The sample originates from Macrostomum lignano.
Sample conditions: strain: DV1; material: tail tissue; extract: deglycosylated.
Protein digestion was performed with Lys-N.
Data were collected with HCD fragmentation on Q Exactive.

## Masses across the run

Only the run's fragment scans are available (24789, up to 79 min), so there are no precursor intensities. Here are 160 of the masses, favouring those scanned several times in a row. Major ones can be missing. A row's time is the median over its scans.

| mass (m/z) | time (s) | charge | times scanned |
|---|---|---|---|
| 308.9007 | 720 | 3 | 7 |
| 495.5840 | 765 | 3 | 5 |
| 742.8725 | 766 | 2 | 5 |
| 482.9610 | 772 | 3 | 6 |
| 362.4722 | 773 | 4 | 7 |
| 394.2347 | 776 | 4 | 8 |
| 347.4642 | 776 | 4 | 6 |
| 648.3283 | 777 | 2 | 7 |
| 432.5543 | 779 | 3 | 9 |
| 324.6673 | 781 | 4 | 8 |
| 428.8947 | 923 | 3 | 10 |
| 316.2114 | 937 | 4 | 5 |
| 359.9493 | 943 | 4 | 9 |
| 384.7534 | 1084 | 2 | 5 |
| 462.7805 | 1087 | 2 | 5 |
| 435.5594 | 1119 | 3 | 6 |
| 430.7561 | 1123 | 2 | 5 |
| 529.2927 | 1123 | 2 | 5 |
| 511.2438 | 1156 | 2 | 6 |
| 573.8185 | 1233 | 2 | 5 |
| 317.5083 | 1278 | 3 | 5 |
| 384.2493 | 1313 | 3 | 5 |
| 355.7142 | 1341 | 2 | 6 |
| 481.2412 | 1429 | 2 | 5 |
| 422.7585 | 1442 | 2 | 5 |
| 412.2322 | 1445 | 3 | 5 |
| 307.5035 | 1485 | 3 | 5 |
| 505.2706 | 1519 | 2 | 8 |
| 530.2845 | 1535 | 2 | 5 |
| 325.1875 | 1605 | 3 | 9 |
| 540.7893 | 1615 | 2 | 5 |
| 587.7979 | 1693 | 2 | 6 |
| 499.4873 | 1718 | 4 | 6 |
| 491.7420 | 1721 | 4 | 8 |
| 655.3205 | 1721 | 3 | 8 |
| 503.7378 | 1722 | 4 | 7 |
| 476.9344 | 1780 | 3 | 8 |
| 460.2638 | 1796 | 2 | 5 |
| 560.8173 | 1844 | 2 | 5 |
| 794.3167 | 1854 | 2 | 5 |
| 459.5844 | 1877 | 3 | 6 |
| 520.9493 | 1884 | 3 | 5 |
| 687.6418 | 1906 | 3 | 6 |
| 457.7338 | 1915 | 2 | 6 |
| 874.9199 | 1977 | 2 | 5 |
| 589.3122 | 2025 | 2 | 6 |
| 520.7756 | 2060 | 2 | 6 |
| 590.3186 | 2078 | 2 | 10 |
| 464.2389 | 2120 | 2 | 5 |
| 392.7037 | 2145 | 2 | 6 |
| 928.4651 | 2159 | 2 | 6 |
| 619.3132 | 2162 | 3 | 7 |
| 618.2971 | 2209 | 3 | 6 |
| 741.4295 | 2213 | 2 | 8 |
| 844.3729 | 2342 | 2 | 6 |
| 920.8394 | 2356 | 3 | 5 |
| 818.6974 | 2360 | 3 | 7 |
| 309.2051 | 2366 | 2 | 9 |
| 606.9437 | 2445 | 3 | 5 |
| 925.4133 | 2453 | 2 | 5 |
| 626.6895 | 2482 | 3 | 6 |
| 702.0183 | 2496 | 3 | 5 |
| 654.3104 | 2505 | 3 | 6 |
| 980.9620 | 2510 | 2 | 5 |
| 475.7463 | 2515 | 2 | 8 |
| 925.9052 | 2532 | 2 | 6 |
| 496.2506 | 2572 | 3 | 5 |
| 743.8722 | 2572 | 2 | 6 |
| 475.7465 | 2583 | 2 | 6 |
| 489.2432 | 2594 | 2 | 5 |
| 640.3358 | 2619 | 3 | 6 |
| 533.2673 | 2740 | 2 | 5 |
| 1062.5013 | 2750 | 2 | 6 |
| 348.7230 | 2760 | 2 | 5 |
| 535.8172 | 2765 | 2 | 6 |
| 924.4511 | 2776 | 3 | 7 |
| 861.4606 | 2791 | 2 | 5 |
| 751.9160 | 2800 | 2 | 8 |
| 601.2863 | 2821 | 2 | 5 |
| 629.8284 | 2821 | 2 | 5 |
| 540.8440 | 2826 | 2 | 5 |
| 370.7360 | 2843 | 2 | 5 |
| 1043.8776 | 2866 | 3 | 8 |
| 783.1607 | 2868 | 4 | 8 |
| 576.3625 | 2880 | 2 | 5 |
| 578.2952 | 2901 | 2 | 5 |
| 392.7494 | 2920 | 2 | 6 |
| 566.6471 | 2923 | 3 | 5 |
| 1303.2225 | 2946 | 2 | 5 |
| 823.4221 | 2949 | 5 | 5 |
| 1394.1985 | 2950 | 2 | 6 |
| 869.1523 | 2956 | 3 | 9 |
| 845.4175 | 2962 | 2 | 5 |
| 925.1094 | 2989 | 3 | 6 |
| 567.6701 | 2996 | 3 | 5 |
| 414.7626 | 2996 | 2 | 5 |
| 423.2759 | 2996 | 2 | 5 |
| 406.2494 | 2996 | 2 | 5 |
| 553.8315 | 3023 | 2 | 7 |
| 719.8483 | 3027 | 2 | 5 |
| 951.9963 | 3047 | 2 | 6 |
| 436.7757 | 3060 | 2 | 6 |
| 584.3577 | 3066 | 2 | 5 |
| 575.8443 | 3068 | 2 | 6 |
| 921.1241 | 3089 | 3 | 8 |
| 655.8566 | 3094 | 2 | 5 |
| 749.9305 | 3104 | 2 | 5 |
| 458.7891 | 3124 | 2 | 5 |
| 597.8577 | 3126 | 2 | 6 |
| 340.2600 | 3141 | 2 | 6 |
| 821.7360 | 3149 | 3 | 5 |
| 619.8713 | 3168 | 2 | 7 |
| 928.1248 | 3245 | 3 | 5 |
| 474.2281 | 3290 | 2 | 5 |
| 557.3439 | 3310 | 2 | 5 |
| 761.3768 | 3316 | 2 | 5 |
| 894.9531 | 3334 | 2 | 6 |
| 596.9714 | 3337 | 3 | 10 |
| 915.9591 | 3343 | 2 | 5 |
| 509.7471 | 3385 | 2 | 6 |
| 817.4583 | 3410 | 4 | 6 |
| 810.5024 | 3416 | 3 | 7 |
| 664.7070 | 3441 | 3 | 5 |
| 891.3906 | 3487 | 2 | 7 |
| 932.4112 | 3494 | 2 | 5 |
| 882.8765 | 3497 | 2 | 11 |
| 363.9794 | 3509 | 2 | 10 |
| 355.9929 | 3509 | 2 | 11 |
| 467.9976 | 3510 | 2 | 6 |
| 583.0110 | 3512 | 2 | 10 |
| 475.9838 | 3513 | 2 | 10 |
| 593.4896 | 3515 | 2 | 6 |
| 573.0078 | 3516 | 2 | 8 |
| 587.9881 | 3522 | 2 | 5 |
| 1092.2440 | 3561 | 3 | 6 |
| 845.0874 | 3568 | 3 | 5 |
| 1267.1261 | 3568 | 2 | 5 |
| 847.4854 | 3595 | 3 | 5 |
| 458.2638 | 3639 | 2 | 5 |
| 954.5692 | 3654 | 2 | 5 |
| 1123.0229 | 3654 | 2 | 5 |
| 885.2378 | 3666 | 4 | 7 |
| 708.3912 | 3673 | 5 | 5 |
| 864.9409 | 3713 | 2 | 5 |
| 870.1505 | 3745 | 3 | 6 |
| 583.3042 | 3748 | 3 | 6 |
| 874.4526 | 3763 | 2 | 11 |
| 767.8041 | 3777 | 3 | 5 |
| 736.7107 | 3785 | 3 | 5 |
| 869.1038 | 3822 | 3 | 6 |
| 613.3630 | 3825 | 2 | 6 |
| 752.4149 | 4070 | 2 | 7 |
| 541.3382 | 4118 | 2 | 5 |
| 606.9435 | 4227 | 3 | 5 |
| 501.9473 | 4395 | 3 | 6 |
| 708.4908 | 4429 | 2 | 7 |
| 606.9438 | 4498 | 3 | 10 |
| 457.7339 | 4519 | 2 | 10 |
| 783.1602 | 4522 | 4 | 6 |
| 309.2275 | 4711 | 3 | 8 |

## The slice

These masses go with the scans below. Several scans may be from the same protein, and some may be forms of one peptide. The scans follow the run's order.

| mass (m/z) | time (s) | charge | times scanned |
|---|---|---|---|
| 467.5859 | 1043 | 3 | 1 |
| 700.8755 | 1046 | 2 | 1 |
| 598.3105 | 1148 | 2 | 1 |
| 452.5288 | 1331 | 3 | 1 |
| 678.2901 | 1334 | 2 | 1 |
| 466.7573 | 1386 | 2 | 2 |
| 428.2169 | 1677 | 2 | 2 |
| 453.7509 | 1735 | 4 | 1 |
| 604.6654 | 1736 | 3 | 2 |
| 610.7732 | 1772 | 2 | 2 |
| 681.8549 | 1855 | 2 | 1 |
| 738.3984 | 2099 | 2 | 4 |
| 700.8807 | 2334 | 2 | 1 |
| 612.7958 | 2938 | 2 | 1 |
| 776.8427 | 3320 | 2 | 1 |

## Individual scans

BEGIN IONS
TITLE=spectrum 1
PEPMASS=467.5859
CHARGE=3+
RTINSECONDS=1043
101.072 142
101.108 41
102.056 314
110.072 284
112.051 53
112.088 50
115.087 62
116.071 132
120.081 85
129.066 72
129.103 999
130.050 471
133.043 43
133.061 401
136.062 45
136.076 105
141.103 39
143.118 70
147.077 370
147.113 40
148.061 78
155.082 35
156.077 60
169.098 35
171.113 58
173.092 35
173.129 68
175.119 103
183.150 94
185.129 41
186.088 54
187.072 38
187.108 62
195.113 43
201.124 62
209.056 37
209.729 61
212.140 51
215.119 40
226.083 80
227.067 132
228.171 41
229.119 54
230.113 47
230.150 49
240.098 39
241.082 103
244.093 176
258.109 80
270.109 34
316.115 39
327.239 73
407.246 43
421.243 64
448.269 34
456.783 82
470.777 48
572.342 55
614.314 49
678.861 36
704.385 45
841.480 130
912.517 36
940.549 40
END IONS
Peptide matches:
1. KVVKADEAVANEQ | 0.90
Marked peaks: 147.077 (y(1)+ +Q) | 228.171 (b(2)+ +KV) | 327.239 (b(3)+ +V) | 841.480 (b(8)+) | 421.243 (b(8)++) | 940.549 (b(9)+ +V) | 470.777 (b(9)++) | 129.066 (y(1)-H2O+) | 130.050 (y(1)-NH3+) | 258.109 (y(2)-H2O+) | 101.108 (a(1)+) | 316.115 (internal ADE) | 101.072 (imm(Q)) | 102.056 (imm(E))

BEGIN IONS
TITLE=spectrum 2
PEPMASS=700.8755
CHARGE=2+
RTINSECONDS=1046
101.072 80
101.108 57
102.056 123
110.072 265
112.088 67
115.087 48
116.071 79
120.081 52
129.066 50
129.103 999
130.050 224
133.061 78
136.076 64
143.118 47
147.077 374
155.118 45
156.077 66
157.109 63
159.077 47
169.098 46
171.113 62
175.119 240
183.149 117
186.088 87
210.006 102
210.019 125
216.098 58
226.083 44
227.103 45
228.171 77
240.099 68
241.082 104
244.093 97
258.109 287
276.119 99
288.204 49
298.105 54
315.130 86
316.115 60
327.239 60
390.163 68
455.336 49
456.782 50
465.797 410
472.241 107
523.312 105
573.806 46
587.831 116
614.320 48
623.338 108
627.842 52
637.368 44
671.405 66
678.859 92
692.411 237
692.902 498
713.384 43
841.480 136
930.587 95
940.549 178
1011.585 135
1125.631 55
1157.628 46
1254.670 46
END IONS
Same neutral mass as scan 1, in a different charge state and at about the same time. Recurring here: that scan's b(2)+, b(3)+, b(8)+, b(9)+ and y(1)+.
Peptide matches:
1. KVVKADEAVANEQ | 0.99
Marked peaks: 147.077 (y(1)+ +Q) | 276.119 (y(2)+ +E) | 390.163 (y(3)+ +N) | 228.171 (b(2)+ +KV) | 327.239 (b(3)+ +V) | 455.336 (b(4)+ +K) | 841.480 (b(8)+) | 940.549 (b(9)+ +V) | 1011.585 (b(10)+ +A) | 1125.631 (b(11)+ +N) | 1254.670 (b(12)+ +E) | 627.842 (b(12)++) | 129.066 (y(1)-H2O+) | 130.050 (y(1)-NH3+) | 258.109 (y(2)-H2O+) | 101.108 (a(1)+) | 298.105 (internal ADE-H2O) | 315.130 (internal ANE) | 316.115 (internal ADE) | 101.072 (imm(Q)) | 102.056 (imm(E))

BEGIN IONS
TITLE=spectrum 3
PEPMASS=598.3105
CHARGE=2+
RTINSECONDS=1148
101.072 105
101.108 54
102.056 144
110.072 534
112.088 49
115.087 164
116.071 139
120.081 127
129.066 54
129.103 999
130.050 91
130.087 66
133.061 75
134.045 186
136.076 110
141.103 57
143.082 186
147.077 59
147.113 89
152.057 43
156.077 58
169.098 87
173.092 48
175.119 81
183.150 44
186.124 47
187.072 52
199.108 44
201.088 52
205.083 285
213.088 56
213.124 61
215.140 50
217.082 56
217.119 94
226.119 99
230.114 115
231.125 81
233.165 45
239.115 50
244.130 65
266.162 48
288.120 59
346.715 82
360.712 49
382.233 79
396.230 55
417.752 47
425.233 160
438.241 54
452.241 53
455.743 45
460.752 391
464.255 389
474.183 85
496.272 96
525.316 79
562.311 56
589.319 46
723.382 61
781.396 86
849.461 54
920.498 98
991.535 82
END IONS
Peptide matches:
1. KLHNNLEAAAD | 0.99
Marked peaks: 134.045 (y(1)+ +D) | 205.083 (y(2)+ +A) | 360.712 (b(6)++) | 849.461 (b(7)+ +E) | 425.233 (b(7)++) | 920.498 (b(8)+ +A) | 460.752 (b(8)++) | 991.535 (b(9)+ +A) | 496.272 (b(9)++) | 187.072 (y(2)-H2O+) | 589.319 (b(5)-H2O+) | 452.241 (b(8)-NH3++) | 101.108 (a(1)+) | 102.056 (imm(E)) | 110.072 (imm(H))

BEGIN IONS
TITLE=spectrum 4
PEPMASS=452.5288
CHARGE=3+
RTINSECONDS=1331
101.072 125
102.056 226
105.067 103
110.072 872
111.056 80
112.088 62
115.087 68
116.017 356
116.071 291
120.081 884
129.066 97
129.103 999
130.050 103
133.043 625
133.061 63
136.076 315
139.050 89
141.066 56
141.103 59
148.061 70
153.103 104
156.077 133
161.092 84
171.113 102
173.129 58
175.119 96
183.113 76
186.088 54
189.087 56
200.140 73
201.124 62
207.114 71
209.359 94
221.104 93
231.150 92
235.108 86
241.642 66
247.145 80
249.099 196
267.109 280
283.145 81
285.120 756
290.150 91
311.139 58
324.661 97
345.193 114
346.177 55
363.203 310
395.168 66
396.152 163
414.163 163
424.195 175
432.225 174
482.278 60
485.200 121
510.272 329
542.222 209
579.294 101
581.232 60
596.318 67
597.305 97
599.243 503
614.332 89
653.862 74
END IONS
Peptide matches:
1. KAYFSC(+57.02)GGAEHE | 0.99
Marked peaks: 148.061 (y(1)+ +E) | 285.120 (y(2)+ +H) | 414.163 (y(3)+ +E) | 485.200 (y(4)+ +A) | 542.222 (y(5)+ +G) | 599.243 (y(6)+ +G) | 200.140 (b(2)+ +KA) | 363.203 (b(3)+ +Y) | 510.272 (b(4)+ +F) | 597.305 (b(5)+ +S) | 130.050 (y(1)-H2O+) | 267.109 (y(2)-H2O+) | 396.152 (y(3)-H2O+) | 581.232 (y(6)-H2O+) | 183.113 (b(2)-NH3+) | 345.193 (b(3)-H2O+) | 346.177 (b(3)-NH3+) | 579.294 (b(5)-H2O+) | 290.150 (b(5)-H2O++) | 482.278 (a(4)+) | 101.072 (internal GA-CO) | 129.066 (internal GA) | 186.088 (internal GGA) | 207.114 (internal AY-CO) | 235.108 (internal AY) | 283.145 (internal YF-CO) | 311.139 (internal YF) | 395.168 (internal GAEH) | 102.056 (imm(E)) | 110.072 (imm(H)) | 120.081 (imm(F)) | 133.043 (imm(C(cam))) | 136.076 (imm(Y))

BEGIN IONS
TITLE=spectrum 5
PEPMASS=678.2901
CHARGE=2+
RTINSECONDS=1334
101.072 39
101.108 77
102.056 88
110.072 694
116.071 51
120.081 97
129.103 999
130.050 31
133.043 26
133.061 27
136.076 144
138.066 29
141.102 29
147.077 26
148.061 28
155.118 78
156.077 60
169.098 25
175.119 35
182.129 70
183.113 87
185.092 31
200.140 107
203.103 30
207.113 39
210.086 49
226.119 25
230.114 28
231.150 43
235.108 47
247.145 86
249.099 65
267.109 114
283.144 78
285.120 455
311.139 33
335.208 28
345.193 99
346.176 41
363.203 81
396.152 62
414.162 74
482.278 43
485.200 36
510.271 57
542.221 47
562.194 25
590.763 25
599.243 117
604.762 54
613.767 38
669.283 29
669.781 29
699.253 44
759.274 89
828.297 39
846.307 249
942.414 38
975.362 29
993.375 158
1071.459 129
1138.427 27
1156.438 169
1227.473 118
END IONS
Same neutral mass as scan 4, at another charge and at about the same time. The peaks in common include that scan's b(3)+, b(4)+, y(1)+, y(2)+, y(3)+, y(4)+, y(5)+ and y(6)+.
Peptide matches:
1. KAYFSC(+57.02)GGAEHE | 0.99
Marked peaks: 148.061 (y(1)+ +E) | 285.120 (y(2)+ +H) | 414.162 (y(3)+ +E) | 485.200 (y(4)+ +A) | 542.221 (y(5)+ +G) | 599.243 (y(6)+ +G) | 759.274 (y(7)+ +C(+57.02)) | 846.307 (y(8)+ +S) | 993.375 (y(9)+ +F) | 1156.438 (y(10)+ +Y) | 1227.473 (y(11)+ +A) | 200.140 (b(2)+ +KA) | 363.203 (b(3)+ +Y) | 510.271 (b(4)+ +F) | 942.414 (b(9)+) | 1071.459 (b(10)+ +E) | 604.762 (b(11)++ +H) | 130.050 (y(1)-H2O+) | 267.109 (y(2)-H2O+) | 396.152 (y(3)-H2O+) | 828.297 (y(8)-H2O+) | 975.362 (y(9)-H2O+) | 1138.427 (y(10)-H2O+) | 182.129 (b(2)-H2O+) | 183.113 (b(2)-NH3+) | 345.193 (b(3)-H2O+) | 346.176 (b(3)-NH3+) | 101.108 (a(1)+) | 335.208 (a(3)+) | 482.278 (a(4)+) | 669.283 (precursor-H2O++) | 669.781 (precursor-NH3++) | 207.113 (internal AY-CO) | 235.108 (internal AY) | 283.144 (internal YF-CO) | 311.139 (internal YF) | 102.056 (imm(E)) | 110.072 (imm(H)) | 120.081 (imm(F)) | 133.043 (imm(C(cam))) | 136.076 (imm(Y))

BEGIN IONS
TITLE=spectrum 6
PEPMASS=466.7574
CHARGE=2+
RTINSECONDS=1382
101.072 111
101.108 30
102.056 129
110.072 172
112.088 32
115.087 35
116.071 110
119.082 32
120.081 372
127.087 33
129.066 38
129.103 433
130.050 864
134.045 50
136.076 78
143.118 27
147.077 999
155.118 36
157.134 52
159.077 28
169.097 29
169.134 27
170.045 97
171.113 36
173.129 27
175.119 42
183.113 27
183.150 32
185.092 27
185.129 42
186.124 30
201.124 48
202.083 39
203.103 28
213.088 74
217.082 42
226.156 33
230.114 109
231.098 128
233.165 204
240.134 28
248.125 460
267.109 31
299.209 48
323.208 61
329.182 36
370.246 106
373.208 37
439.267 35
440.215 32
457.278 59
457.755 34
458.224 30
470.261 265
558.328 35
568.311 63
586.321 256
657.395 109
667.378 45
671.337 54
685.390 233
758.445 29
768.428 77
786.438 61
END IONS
Peptide matches:
1. KGLASEVTQ | 0.99
Marked peaks: 147.077 (y(1)+ +Q) | 248.125 (y(2)+ +T) | 186.124 (b(2)+ +KG) | 299.209 (b(3)+ +L) | 370.246 (b(4)+ +A) | 457.278 (b(5)+ +S) | 586.321 (b(6)+ +E) | 685.390 (b(7)+ +V) | 786.438 (b(8)+ +T) | 129.066 (y(1)-H2O+) | 130.050 (y(1)-NH3+) | 230.114 (y(2)-H2O+) | 231.098 (y(2)-NH3+) | 329.182 (y(3)-H2O+) | 458.224 (y(4)-H2O+) | 169.097 (b(2)-NH3+) | 439.267 (b(5)-H2O+) | 568.311 (b(6)-H2O+) | 667.378 (b(7)-H2O+) | 768.428 (b(8)-H2O+) | 101.108 (a(1)+) | 558.328 (a(6)+) | 657.395 (a(7)+) | 758.445 (a(8)+) | 457.755 (precursor-H2O++) | 143.118 (internal GL-CO) | 157.134 (internal LA-CO) | 159.077 (internal AS) | 171.113 (internal GL) | 173.129 (internal VT-CO) | 183.113 (internal VT-H2O) | 185.129 (internal LA) | 201.124 (internal VT) | 217.082 (internal SE) | 101.072 (imm(Q)) | 102.056 (imm(E))

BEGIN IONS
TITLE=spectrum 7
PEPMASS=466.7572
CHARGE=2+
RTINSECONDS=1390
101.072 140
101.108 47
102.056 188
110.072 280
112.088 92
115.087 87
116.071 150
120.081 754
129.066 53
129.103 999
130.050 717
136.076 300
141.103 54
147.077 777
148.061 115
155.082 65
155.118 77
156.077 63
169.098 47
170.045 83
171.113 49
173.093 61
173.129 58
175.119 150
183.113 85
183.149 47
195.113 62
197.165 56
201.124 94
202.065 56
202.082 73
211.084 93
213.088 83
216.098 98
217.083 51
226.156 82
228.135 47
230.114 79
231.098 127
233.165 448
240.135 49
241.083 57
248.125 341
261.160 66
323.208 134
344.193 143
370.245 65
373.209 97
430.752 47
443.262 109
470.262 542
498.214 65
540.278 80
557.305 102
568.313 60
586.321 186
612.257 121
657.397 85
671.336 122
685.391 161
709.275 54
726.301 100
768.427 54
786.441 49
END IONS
The same precursor as scan 6 and at about the same time. Shared peaks include that scan's b(4)+, b(6)+, b(7)+, b(8)+, y(1)+ and y(2)+.
Peptide matches:
1. KGLASEVTQ | 0.99
Marked peaks: 147.077 (y(1)+ +Q) | 248.125 (y(2)+ +T) | 370.245 (b(4)+) | 586.321 (b(6)+ +SE) | 685.391 (b(7)+ +V) | 786.441 (b(8)+ +T) | 129.066 (y(1)-H2O+) | 130.050 (y(1)-NH3+) | 230.114 (y(2)-H2O+) | 231.098 (y(2)-NH3+) | 169.098 (b(2)-NH3+) | 568.313 (b(6)-H2O+) | 768.427 (b(8)-H2O+) | 101.108 (a(1)+) | 657.397 (a(7)+) | 101.072 (imm(Q)) | 102.056 (imm(E))
Apparently also in the isolation window: KSGAVNLNNC(+57.02)RY (3+, m/z 465.90): 344.193 (b(4)+) | 443.262 (b(5)+) | 498.214 (y(3)+) | 557.305 (b(6)+) | 612.257 (y(4)+) | 726.301 (y(5)+)

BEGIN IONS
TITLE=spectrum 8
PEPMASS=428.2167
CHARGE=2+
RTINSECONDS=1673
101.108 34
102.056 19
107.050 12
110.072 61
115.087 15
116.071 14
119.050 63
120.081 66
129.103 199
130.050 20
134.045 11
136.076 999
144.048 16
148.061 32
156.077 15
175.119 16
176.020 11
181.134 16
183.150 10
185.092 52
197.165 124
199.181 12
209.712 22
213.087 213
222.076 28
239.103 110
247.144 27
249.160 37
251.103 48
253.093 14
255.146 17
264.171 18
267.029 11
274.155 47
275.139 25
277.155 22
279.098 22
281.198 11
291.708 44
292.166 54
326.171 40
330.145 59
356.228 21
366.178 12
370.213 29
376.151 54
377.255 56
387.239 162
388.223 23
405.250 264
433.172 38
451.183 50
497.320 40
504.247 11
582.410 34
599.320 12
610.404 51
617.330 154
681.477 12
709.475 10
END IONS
Peptide matches:
1. KYIPDYG | 0.95
Marked peaks: 239.103 (y(2)+ +YG) | 451.183 (y(4)+ +PD) | 292.166 (b(2)+ +KY) | 405.250 (b(3)+ +I) | 617.330 (b(5)+ +PD) | 433.172 (y(4)-H2O+) | 274.155 (b(2)-H2O+) | 275.139 (b(2)-NH3+) | 387.239 (b(3)-H2O+) | 388.223 (b(3)-NH3+) | 599.320 (b(5)-H2O+) | 101.108 (a(1)+) | 264.171 (a(2)+) | 377.255 (a(3)+) | 185.092 (internal PD-CO) | 213.087 (internal PD) | 249.160 (internal YI-CO) | 251.103 (internal DY-CO) | 277.155 (internal YI) | 279.098 (internal DY) | 326.171 (internal IPD) | 376.151 (internal PDY) | 136.076 (imm(Y))

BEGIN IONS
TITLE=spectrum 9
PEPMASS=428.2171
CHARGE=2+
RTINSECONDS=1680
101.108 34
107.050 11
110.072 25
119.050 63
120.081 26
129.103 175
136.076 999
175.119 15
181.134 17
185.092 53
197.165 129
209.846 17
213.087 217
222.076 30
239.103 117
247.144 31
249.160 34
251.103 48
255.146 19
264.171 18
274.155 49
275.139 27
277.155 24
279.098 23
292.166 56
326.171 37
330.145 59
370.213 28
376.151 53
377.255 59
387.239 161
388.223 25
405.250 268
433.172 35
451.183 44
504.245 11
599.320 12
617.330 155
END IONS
The same precursor as scan 8 and at about the same time. The peaks in common include that scan's b(2)+, b(3)+, b(5)+, y(2)+ and y(4)+.
Peptide matches:
1. KYIPDYG | 0.98
Marked peaks: 239.103 (y(2)+ +YG) | 451.183 (y(4)+ +PD) | 292.166 (b(2)+ +KY) | 405.250 (b(3)+ +I) | 617.330 (b(5)+ +PD) | 433.172 (y(4)-H2O+) | 274.155 (b(2)-H2O+) | 275.139 (b(2)-NH3+) | 387.239 (b(3)-H2O+) | 388.223 (b(3)-NH3+) | 599.320 (b(5)-H2O+) | 101.108 (a(1)+) | 264.171 (a(2)+) | 377.255 (a(3)+) | 185.092 (internal PD-CO) | 213.087 (internal PD) | 249.160 (internal YI-CO) | 251.103 (internal DY-CO) | 277.155 (internal YI) | 279.098 (internal DY) | 326.171 (internal IPD) | 376.151 (internal PDY) | 136.076 (imm(Y))

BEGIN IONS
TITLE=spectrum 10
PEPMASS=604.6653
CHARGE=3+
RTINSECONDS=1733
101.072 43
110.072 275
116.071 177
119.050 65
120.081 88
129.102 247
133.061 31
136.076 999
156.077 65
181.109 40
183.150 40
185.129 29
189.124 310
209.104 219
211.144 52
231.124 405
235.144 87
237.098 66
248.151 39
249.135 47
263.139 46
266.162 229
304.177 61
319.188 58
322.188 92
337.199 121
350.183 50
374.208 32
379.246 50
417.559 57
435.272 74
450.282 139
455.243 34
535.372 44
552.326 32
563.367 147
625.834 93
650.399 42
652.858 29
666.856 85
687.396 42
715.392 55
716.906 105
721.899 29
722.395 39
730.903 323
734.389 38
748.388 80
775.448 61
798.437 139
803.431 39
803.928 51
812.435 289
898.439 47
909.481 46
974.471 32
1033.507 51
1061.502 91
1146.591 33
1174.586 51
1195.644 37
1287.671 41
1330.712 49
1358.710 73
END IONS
Peptide matches:
1. KHALISGSDQGRPLYVA | 0.99
Marked peaks: 189.124 (y(2)+ +VA) | 775.448 (y(7)+) | 266.162 (b(2)+ +KH) | 337.199 (b(3)+ +A) | 450.282 (b(4)+ +L) | 563.367 (b(5)+ +I) | 650.399 (b(6)+ +S) | 909.481 (b(9)+ +GSD) | 455.243 (b(9)++) | 625.834 (b(12)++ +QGR) | 730.903 (b(14)++ +PL) | 812.435 (b(15)++ +Y) | 248.151 (b(2)-H2O+) | 249.135 (b(2)-NH3+) | 319.188 (b(3)-H2O+) | 721.899 (b(14)-H2O++) | 722.395 (b(14)-NH3++) | 803.431 (b(15)-H2O++) | 803.928 (b(15)-NH3++) | 535.372 (a(5)+) | 181.109 (internal HA-CO) | 183.150 (internal PL-CO) | 185.129 (internal AL) | 209.104 (internal HA) | 211.144 (internal PL) | 235.144 (internal YV-CO) | 263.139 (internal YV) | 322.188 (internal HAL) | 374.208 (internal PLY) | 435.272 (internal HALI) | 101.072 (imm(Q)) | 110.072 (imm(H)) | 136.076 (imm(Y))

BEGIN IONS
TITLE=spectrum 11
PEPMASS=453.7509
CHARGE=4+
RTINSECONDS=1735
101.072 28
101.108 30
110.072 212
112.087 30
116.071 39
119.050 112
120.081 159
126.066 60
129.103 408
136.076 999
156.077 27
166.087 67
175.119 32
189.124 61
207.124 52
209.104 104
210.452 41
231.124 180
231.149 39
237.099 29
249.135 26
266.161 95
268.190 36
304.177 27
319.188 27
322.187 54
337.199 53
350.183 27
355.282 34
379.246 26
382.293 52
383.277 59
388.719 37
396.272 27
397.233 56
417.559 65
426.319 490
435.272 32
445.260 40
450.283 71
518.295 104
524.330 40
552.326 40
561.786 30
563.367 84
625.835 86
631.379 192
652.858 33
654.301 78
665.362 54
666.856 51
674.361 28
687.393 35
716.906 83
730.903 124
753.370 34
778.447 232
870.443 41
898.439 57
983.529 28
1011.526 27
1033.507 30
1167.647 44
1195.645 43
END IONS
The same neutral mass as scan 10, at another charge and at about the same time. Shared peaks include that scan's b(2)+, b(3)+, b(4)+, b(5)+, b(12)++, b(14)++ and y(2)+.
Peptide matches:
1. KHALISGSDQGRPLYVA | 0.99
Marked peaks: 189.124 (y(2)+ +VA) | 266.161 (b(2)+ +KH) | 337.199 (b(3)+ +A) | 450.283 (b(4)+ +L) | 563.367 (b(5)+ +I) | 625.835 (b(12)++) | 417.559 (b(12)+++) | 674.361 (b(13)++ +P) | 730.903 (b(14)++ +L) | 249.135 (b(2)-NH3+) | 319.188 (b(3)-H2O+) | 665.362 (b(13)-H2O++) | 101.108 (a(1)+) | 322.187 (internal HAL) | 435.272 (internal HALI) | 101.072 (imm(Q)) | 110.072 (imm(H)) | 112.087 (imm(R-NH3)) | 136.076 (imm(Y))

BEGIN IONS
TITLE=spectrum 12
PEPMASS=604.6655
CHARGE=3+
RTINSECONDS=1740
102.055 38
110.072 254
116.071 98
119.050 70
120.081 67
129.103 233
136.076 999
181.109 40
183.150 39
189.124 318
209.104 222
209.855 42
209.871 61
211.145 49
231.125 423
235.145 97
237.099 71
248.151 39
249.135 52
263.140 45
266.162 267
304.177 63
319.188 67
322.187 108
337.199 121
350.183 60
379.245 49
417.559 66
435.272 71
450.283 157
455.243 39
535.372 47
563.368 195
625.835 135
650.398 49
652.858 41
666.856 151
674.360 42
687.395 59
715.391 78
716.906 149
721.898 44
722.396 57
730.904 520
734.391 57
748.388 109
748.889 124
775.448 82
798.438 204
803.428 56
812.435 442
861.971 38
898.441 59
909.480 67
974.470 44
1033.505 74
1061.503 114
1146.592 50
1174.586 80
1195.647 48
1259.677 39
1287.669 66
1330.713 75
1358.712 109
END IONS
Same neutral mass as scan 11, at another charge and at about the same time. The peaks in common include scan 11's b(2)+, b(3)+, b(4)+, b(5)+, b(12)++, b(13)++, b(14)++ and y(2)+.
Peptide matches:
1. KHALISGSDQGRPLYVA | 0.99
Marked peaks: 189.124 (y(2)+ +VA) | 775.448 (y(7)+) | 266.162 (b(2)+ +KH) | 337.199 (b(3)+ +A) | 450.283 (b(4)+ +L) | 563.368 (b(5)+ +I) | 650.398 (b(6)+ +S) | 909.480 (b(9)+ +GSD) | 455.243 (b(9)++) | 625.835 (b(12)++ +QGR) | 674.360 (b(13)++ +P) | 730.904 (b(14)++ +L) | 812.435 (b(15)++ +Y) | 861.971 (b(16)++ +V) | 248.151 (b(2)-H2O+) | 249.135 (b(2)-NH3+) | 319.188 (b(3)-H2O+) | 721.898 (b(14)-H2O++) | 722.396 (b(14)-NH3++) | 803.428 (b(15)-H2O++) | 535.372 (a(5)+) | 181.109 (internal HA-CO) | 183.150 (internal PL-CO) | 209.104 (internal HA) | 211.145 (internal PL) | 235.145 (internal YV-CO) | 263.140 (internal YV) | 322.187 (internal HAL) | 435.272 (internal HALI) | 110.072 (imm(H)) | 136.076 (imm(Y))

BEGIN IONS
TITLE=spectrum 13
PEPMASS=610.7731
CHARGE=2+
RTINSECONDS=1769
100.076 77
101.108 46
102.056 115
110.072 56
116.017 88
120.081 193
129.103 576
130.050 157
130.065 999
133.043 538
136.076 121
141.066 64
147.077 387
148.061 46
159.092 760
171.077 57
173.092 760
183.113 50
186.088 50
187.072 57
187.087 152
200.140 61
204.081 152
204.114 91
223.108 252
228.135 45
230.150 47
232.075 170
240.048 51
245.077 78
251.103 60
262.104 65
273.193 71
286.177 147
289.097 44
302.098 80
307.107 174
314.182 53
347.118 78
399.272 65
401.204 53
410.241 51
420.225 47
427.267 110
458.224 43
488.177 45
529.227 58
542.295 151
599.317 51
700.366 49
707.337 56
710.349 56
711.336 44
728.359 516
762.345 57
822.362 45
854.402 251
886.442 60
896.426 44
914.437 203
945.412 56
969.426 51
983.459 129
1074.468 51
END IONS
Peptide matches:
1. KANIDGEWC(+57.02)AG | 0.99
Marked peaks: 147.077 (y(2)+ +AG) | 307.107 (y(3)+ +C(+57.02)) | 200.140 (b(2)+ +KA) | 314.182 (b(3)+ +N) | 427.267 (b(4)+ +I) | 542.295 (b(5)+ +D) | 599.317 (b(6)+ +G) | 728.359 (b(7)+ +E) | 914.437 (b(8)+ +W) | 1074.468 (b(9)+ +C(+57.02)) | 289.097 (y(3)-H2O+) | 183.113 (b(2)-NH3+) | 410.241 (b(4)-NH3+) | 710.349 (b(7)-H2O+) | 711.336 (b(7)-NH3+) | 896.426 (b(8)-H2O+) | 529.227 (b(9)-NH3++) | 101.108 (a(1)+) | 399.272 (a(4)+) | 700.366 (a(7)+) | 886.442 (a(8)+) | 302.098 (internal DGE) | 488.177 (internal DGEW) | 102.056 (imm(E)) | 133.043 (imm(C(cam))) | 159.092 (imm(W))

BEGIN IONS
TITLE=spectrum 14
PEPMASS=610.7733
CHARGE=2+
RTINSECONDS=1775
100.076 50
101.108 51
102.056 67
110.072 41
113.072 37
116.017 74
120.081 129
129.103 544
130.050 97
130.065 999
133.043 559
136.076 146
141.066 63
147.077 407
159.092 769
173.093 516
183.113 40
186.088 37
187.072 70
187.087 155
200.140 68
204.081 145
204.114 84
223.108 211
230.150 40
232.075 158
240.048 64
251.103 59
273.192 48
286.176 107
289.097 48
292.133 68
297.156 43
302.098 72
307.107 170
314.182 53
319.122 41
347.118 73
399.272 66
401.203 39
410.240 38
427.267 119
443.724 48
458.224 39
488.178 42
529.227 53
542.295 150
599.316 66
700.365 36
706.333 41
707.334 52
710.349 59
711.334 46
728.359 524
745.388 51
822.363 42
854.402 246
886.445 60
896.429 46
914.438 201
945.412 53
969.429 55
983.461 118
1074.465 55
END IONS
Same precursor as scan 13 and at about the same time. The peaks in common include scan 13's b(4)+, b(5)+, b(6)+, b(7)+, b(8)+, b(9)+, y(2)+ and y(3)+.
Peptide matches:
1. KANIDGEWC(+57.02)AG | 0.99
Marked peaks: 147.077 (y(2)+ +AG) | 307.107 (y(3)+ +C(+57.02)) | 200.140 (b(2)+ +KA) | 314.182 (b(3)+ +N) | 427.267 (b(4)+ +I) | 542.295 (b(5)+ +D) | 599.316 (b(6)+ +G) | 728.359 (b(7)+ +E) | 914.438 (b(8)+ +W) | 1074.465 (b(9)+ +C(+57.02)) | 289.097 (y(3)-H2O+) | 183.113 (b(2)-NH3+) | 297.156 (b(3)-NH3+) | 410.240 (b(4)-NH3+) | 710.349 (b(7)-H2O+) | 711.334 (b(7)-NH3+) | 896.429 (b(8)-H2O+) | 529.227 (b(9)-NH3++) | 101.108 (a(1)+) | 399.272 (a(4)+) | 700.365 (a(7)+) | 886.445 (a(8)+) | 302.098 (internal DGE) | 488.178 (internal DGEW) | 102.056 (imm(E)) | 133.043 (imm(C(cam))) | 159.092 (imm(W))

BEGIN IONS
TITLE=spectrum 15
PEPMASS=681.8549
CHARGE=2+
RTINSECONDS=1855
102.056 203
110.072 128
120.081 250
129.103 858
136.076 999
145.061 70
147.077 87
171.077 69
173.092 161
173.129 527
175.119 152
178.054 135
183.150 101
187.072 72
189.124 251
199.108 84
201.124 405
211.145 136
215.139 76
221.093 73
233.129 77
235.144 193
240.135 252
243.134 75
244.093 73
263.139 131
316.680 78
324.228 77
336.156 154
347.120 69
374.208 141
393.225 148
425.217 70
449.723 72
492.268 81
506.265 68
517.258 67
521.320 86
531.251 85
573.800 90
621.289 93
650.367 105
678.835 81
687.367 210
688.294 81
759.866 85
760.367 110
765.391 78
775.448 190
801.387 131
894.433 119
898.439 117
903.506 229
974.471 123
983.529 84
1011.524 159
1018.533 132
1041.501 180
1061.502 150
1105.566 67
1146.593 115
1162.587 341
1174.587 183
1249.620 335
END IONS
Compared with scan 10, this peptide measures about 449.28 Da lighter. Recurring here: scan 10's y(2)+ and y(7)+. Shifted by that mass, divided by the ion's charge: scan 10's b(6)+ to 201.124 (b(2)+ here), b(14)++ to 506.265 (b(10)++ here).
Peptide matches:
1. ISGSDQGRPLYVA | 0.99
Marked peaks: 189.124 (y(2)+ +VA) | 775.448 (y(7)+) | 903.506 (y(8)+ +Q) | 1018.533 (y(9)+ +D) | 1105.566 (y(10)+ +S) | 1162.587 (y(11)+ +G) | 1249.620 (y(12)+ +S) | 201.124 (b(2)+ +IS) | 801.387 (b(8)+) | 898.439 (b(9)+ +P) | 449.723 (b(9)++) | 1011.524 (b(10)+ +L) | 506.265 (b(10)++) | 1174.587 (b(11)+ +Y) | 240.135 (b(3)-H2O+) | 173.129 (a(2)+) | 983.529 (a(10)+) | 1146.593 (a(11)+) | 145.061 (internal SG) | 183.150 (internal PL-CO) | 211.145 (internal PL) | 235.144 (internal YV-CO) | 244.093 (internal DQ) | 263.139 (internal YV) | 347.120 (internal SGSD) | 374.208 (internal PLY) | 136.076 (imm(Y))

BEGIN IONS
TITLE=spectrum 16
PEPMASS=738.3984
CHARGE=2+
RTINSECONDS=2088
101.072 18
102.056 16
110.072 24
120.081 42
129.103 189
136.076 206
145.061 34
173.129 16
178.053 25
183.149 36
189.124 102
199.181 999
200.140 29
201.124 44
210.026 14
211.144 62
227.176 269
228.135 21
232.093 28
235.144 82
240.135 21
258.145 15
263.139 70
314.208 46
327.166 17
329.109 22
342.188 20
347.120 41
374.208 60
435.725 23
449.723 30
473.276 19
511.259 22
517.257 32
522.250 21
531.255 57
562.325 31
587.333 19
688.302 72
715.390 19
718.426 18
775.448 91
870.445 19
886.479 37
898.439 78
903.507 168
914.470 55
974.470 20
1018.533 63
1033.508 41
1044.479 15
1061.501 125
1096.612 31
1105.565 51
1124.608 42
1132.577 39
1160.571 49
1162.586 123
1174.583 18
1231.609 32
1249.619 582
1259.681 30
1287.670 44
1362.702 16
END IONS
Relative to scan 15, the neutral mass is about 113.09 Da heavier. Shared peaks include that scan's y(2)+, y(7)+, y(8)+, y(9)+, y(10)+, y(11)+ and y(12)+. Shifted by that mass: scan 15's b(2)+ to 314.208 (b(3)+ here), b(8)+ to 914.470 (b(9)+ here), b(10)+ to 1124.608 (b(11)+ here), b(11)+ to 1287.670 (b(12)+ here).
Peptide matches:
1. LISGSDQGRPLYVA | 0.99
Marked peaks: 189.124 (y(2)+ +VA) | 562.325 (y(5)+ +PLY) | 718.426 (y(6)+ +R) | 775.448 (y(7)+ +G) | 903.507 (y(8)+ +Q) | 1018.533 (y(9)+ +D) | 1105.565 (y(10)+ +S) | 1162.586 (y(11)+ +G) | 1249.619 (y(12)+ +S) | 1362.702 (y(13)+ +I) | 227.176 (b(2)+ +LI) | 314.208 (b(3)+ +S) | 914.470 (b(9)+) | 1124.608 (b(11)+ +PL) | 1287.670 (b(12)+ +Y) | 886.479 (y(8)-NH3+) | 1231.609 (y(12)-H2O+) | 199.181 (a(2)+) | 1096.612 (a(11)+) | 1259.681 (a(12)+) | 145.061 (internal SG) | 173.129 (internal IS-CO) | 183.149 (internal PL-CO) | 201.124 (internal IS) | 211.144 (internal PL) | 232.093 (internal SGS) | 235.144 (internal YV-CO) | 240.135 (internal ISG-H2O) | 258.145 (internal ISG) | 263.139 (internal YV) | 342.188 (internal QGR) | 347.120 (internal SGSD) | 374.208 (internal PLY) | 473.276 (internal PLYV) | 101.072 (imm(Q)) | 136.076 (imm(Y))

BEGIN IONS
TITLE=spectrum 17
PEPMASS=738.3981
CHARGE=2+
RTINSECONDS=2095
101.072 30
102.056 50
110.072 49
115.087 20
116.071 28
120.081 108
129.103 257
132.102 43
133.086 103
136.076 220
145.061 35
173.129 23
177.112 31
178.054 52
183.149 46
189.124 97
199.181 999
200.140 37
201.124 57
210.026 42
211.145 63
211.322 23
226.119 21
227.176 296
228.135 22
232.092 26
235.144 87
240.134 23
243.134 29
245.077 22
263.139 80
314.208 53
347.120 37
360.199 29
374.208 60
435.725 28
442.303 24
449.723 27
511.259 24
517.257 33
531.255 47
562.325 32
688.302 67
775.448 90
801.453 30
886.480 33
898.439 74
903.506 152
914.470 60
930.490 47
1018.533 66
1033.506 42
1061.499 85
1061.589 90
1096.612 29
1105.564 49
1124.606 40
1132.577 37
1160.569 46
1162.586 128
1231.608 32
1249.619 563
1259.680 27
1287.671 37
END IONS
The same precursor as scan 16 and at about the same time. Shared peaks include that scan's y(2)+, y(5)+, y(7)+, y(8)+, y(9)+, y(10)+, y(11)+ and y(12)+.
Peptide matches:
1. LISGSDQGRPLYVA | 0.99
Marked peaks: 189.124 (y(2)+ +VA) | 562.325 (y(5)+ +PLY) | 775.448 (y(7)+ +GR) | 903.506 (y(8)+ +Q) | 1018.533 (y(9)+ +D) | 1105.564 (y(10)+ +S) | 1162.586 (y(11)+ +G) | 1249.619 (y(12)+ +S) | 227.176 (b(2)+ +LI) | 314.208 (b(3)+ +S) | 914.470 (b(9)+) | 1124.606 (b(11)+ +PL) | 1287.671 (b(12)+ +Y) | 886.480 (y(8)-NH3+) | 1231.608 (y(12)-H2O+) | 199.181 (a(2)+) | 1096.612 (a(11)+) | 1259.680 (a(12)+) | 145.061 (internal SG) | 173.129 (internal IS-CO) | 183.149 (internal PL-CO) | 201.124 (internal IS) | 211.145 (internal PL) | 232.092 (internal SGS) | 235.144 (internal YV-CO) | 263.139 (internal YV) | 347.120 (internal SGSD) | 374.208 (internal PLY) | 101.072 (imm(Q)) | 136.076 (imm(Y))

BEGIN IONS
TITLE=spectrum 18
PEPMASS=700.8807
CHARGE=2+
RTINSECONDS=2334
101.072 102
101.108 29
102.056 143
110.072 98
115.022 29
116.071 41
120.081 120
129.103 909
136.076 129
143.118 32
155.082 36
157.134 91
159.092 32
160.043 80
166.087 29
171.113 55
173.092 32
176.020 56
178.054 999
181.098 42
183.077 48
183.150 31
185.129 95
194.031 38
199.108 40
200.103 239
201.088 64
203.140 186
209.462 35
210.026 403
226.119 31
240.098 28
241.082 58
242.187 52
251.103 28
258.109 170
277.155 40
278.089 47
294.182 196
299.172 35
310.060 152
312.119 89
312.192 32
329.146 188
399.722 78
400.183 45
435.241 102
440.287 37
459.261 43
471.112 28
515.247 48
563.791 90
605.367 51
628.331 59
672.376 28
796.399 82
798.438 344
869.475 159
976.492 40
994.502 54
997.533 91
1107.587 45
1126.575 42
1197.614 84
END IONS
Peptide matches:
1. KAEGELAVAQEALA with an M+1 precursor | 0.99
Marked peaks: 203.140 (y(2)+ +LA) | 515.247 (b(5)+) | 628.331 (b(6)+ +L) | 798.438 (b(8)+ +AV) | 399.722 (b(8)++) | 869.475 (b(9)+ +A) | 435.241 (b(9)++) | 997.533 (b(10)+ +Q) | 1126.575 (b(11)+ +E) | 563.791 (b(11)++) | 1197.614 (b(12)+ +A) | 185.129 (y(2)-H2O+) | 101.108 (a(1)+) | 101.072 (imm(Q)) | 102.056 (imm(E))

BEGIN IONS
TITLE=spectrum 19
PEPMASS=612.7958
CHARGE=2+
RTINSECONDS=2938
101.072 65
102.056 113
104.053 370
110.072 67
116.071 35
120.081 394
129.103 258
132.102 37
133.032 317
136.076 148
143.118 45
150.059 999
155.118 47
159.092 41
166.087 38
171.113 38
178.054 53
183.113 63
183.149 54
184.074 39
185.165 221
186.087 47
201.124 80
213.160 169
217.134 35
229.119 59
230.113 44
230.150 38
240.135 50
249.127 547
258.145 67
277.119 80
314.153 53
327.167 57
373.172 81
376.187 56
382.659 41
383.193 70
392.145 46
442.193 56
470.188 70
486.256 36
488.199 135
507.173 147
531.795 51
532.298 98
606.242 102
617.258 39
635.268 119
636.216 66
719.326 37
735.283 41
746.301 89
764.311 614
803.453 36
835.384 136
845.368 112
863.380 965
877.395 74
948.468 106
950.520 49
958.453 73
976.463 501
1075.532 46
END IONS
Peptide matches:
1. KEDDFEVLVM | 0.99
Marked peaks: 150.059 (y(1)+ +M) | 249.127 (y(2)+ +V) | 258.145 (b(2)+ +KE) | 373.172 (b(3)+ +D) | 488.199 (b(4)+ +D) | 635.268 (b(5)+ +F) | 764.311 (b(6)+ +E) | 382.659 (b(6)++) | 863.380 (b(7)+ +V) | 976.463 (b(8)+ +L) | 1075.532 (b(9)+ +V) | 240.135 (b(2)-H2O+) | 470.188 (b(4)-H2O+) | 617.258 (b(5)-H2O+) | 746.301 (b(6)-H2O+) | 845.368 (b(7)-H2O+) | 958.453 (b(8)-H2O+) | 230.150 (a(2)+) | 835.384 (a(7)+) | 948.468 (a(8)+) | 185.165 (internal VL-CO) | 201.124 (internal EV-CO) | 213.160 (internal VL) | 229.119 (internal EV) | 277.119 (internal FE) | 376.187 (internal FEV) | 392.145 (internal DFE) | 507.173 (internal EDDF) | 102.056 (imm(E)) | 104.053 (imm(M)) | 120.081 (imm(F))

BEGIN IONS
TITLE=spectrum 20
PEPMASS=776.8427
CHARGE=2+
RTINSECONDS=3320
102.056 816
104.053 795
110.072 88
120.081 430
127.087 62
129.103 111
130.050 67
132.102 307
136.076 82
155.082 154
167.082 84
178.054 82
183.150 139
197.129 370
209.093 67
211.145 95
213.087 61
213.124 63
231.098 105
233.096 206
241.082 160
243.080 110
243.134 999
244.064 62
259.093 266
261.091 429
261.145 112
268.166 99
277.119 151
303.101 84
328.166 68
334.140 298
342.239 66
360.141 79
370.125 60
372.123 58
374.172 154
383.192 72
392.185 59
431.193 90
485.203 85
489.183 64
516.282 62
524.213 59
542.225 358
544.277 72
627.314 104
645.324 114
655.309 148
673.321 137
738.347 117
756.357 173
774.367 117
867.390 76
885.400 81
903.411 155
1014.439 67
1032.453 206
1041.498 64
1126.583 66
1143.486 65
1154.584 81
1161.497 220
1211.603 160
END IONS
Peptide matches:
1. EPFEGLTEEEMEL | 0.99
Marked peaks: 132.102 (y(1)+ +L) | 261.145 (y(2)+ +E) | 392.185 (y(3)+ +M) | 374.172 (b(3)+ +EPF) | 673.321 (b(6)+ +EGL) | 774.367 (b(7)+ +T) | 903.411 (b(8)+ +E) | 1032.453 (b(9)+ +E) | 1161.497 (b(10)+ +E) | 243.134 (y(2)-H2O+) | 209.093 (b(2)-H2O+) | 485.203 (b(4)-H2O+) | 542.225 (b(5)-H2O+) | 655.309 (b(6)-H2O+) | 756.357 (b(7)-H2O+) | 885.400 (b(8)-H2O+) | 1014.439 (b(9)-H2O+) | 1143.486 (b(10)-H2O+) | 102.056 (a(1)+) | 645.324 (a(6)+) | 213.087 (internal TE-H2O) | 231.098 (internal TE) | 233.096 (internal EM-CO) | 241.082 (internal EE-H2O) | 243.080 (internal EM-H2O) | 259.093 (internal EE) | 261.091 (internal EM) | 277.119 (internal FE) | 334.140 (internal FEG) | 360.141 (internal TEE) | 431.193 (internal PFEG) | 489.183 (internal TEEE) | 544.277 (internal PFEGL) | 104.053 (imm(M)) | 120.081 (imm(F))

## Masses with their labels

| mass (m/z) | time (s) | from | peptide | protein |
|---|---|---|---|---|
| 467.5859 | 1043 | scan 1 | KVVKADEAVANEQ | Dynein axonemal heavy chain 7 (A0A267ES38) |
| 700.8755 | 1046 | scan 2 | KVVKADEAVANEQ | Dynein axonemal heavy chain 7 (A0A267ES38) |
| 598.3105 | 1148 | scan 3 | KLHNNLEAAAD | Dynein axonemal heavy chain 7 (A0A267ES38) |
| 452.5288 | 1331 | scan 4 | KAYFSC(+57.02)GGAEHE | Uncharacterized protein (A0A267ETW0) |
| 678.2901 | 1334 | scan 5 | KAYFSC(+57.02)GGAEHE | Uncharacterized protein (A0A267ETW0) |
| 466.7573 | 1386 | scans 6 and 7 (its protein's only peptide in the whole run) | KGLASEVTQ | Usp domain-containing protein (A0A1I8HD68) (rests on one peptide) |
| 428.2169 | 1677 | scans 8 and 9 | KYIPDYG | Uncharacterized protein (A0A267ETW0) |
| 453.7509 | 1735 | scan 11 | KHALISGSDQGRPLYVA | Uncharacterized protein (A0A267ETW0) |
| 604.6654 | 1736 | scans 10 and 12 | KHALISGSDQGRPLYVA | Uncharacterized protein (A0A267ETW0) |
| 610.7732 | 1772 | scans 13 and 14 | KANIDGEWC(+57.02)AG | Uncharacterized protein (A0A267ETW0) |
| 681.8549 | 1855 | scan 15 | ISGSDQGRPLYVA | Uncharacterized protein (A0A267ETW0) |
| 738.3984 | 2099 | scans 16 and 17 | LISGSDQGRPLYVA | Uncharacterized protein (A0A267ETW0) |
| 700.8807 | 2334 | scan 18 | KAEGELAVAQEALA with an M+1 precursor | Dynein axonemal heavy chain 7 (A0A267ES38) |
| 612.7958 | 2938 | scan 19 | KEDDFEVLVM | Uncharacterized protein (A0A267ETW0) |
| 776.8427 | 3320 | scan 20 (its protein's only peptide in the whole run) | EPFEGLTEEEMEL | Uncharacterized protein (A0A267DXG3) (rests on one peptide) |

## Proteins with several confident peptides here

- Scans 1, 2, 3 and 18: 3 peptides of Dynein axonemal heavy chain 7 (BOX15_Mlig029056g3, A0A267ES38). These scans cover residues 655-665, 2589-2601 and 2766-2779 of its 3972 residues.
- Scans 4, 5, 8, 9, 10, 11, 12, 13, 14, 15, 16, 17 and 19: 7 peptides of Uncharacterized protein (BOX15_Mlig020479g1, A0A267ETW0). These scans cover residues 103-159 of its 164 residues.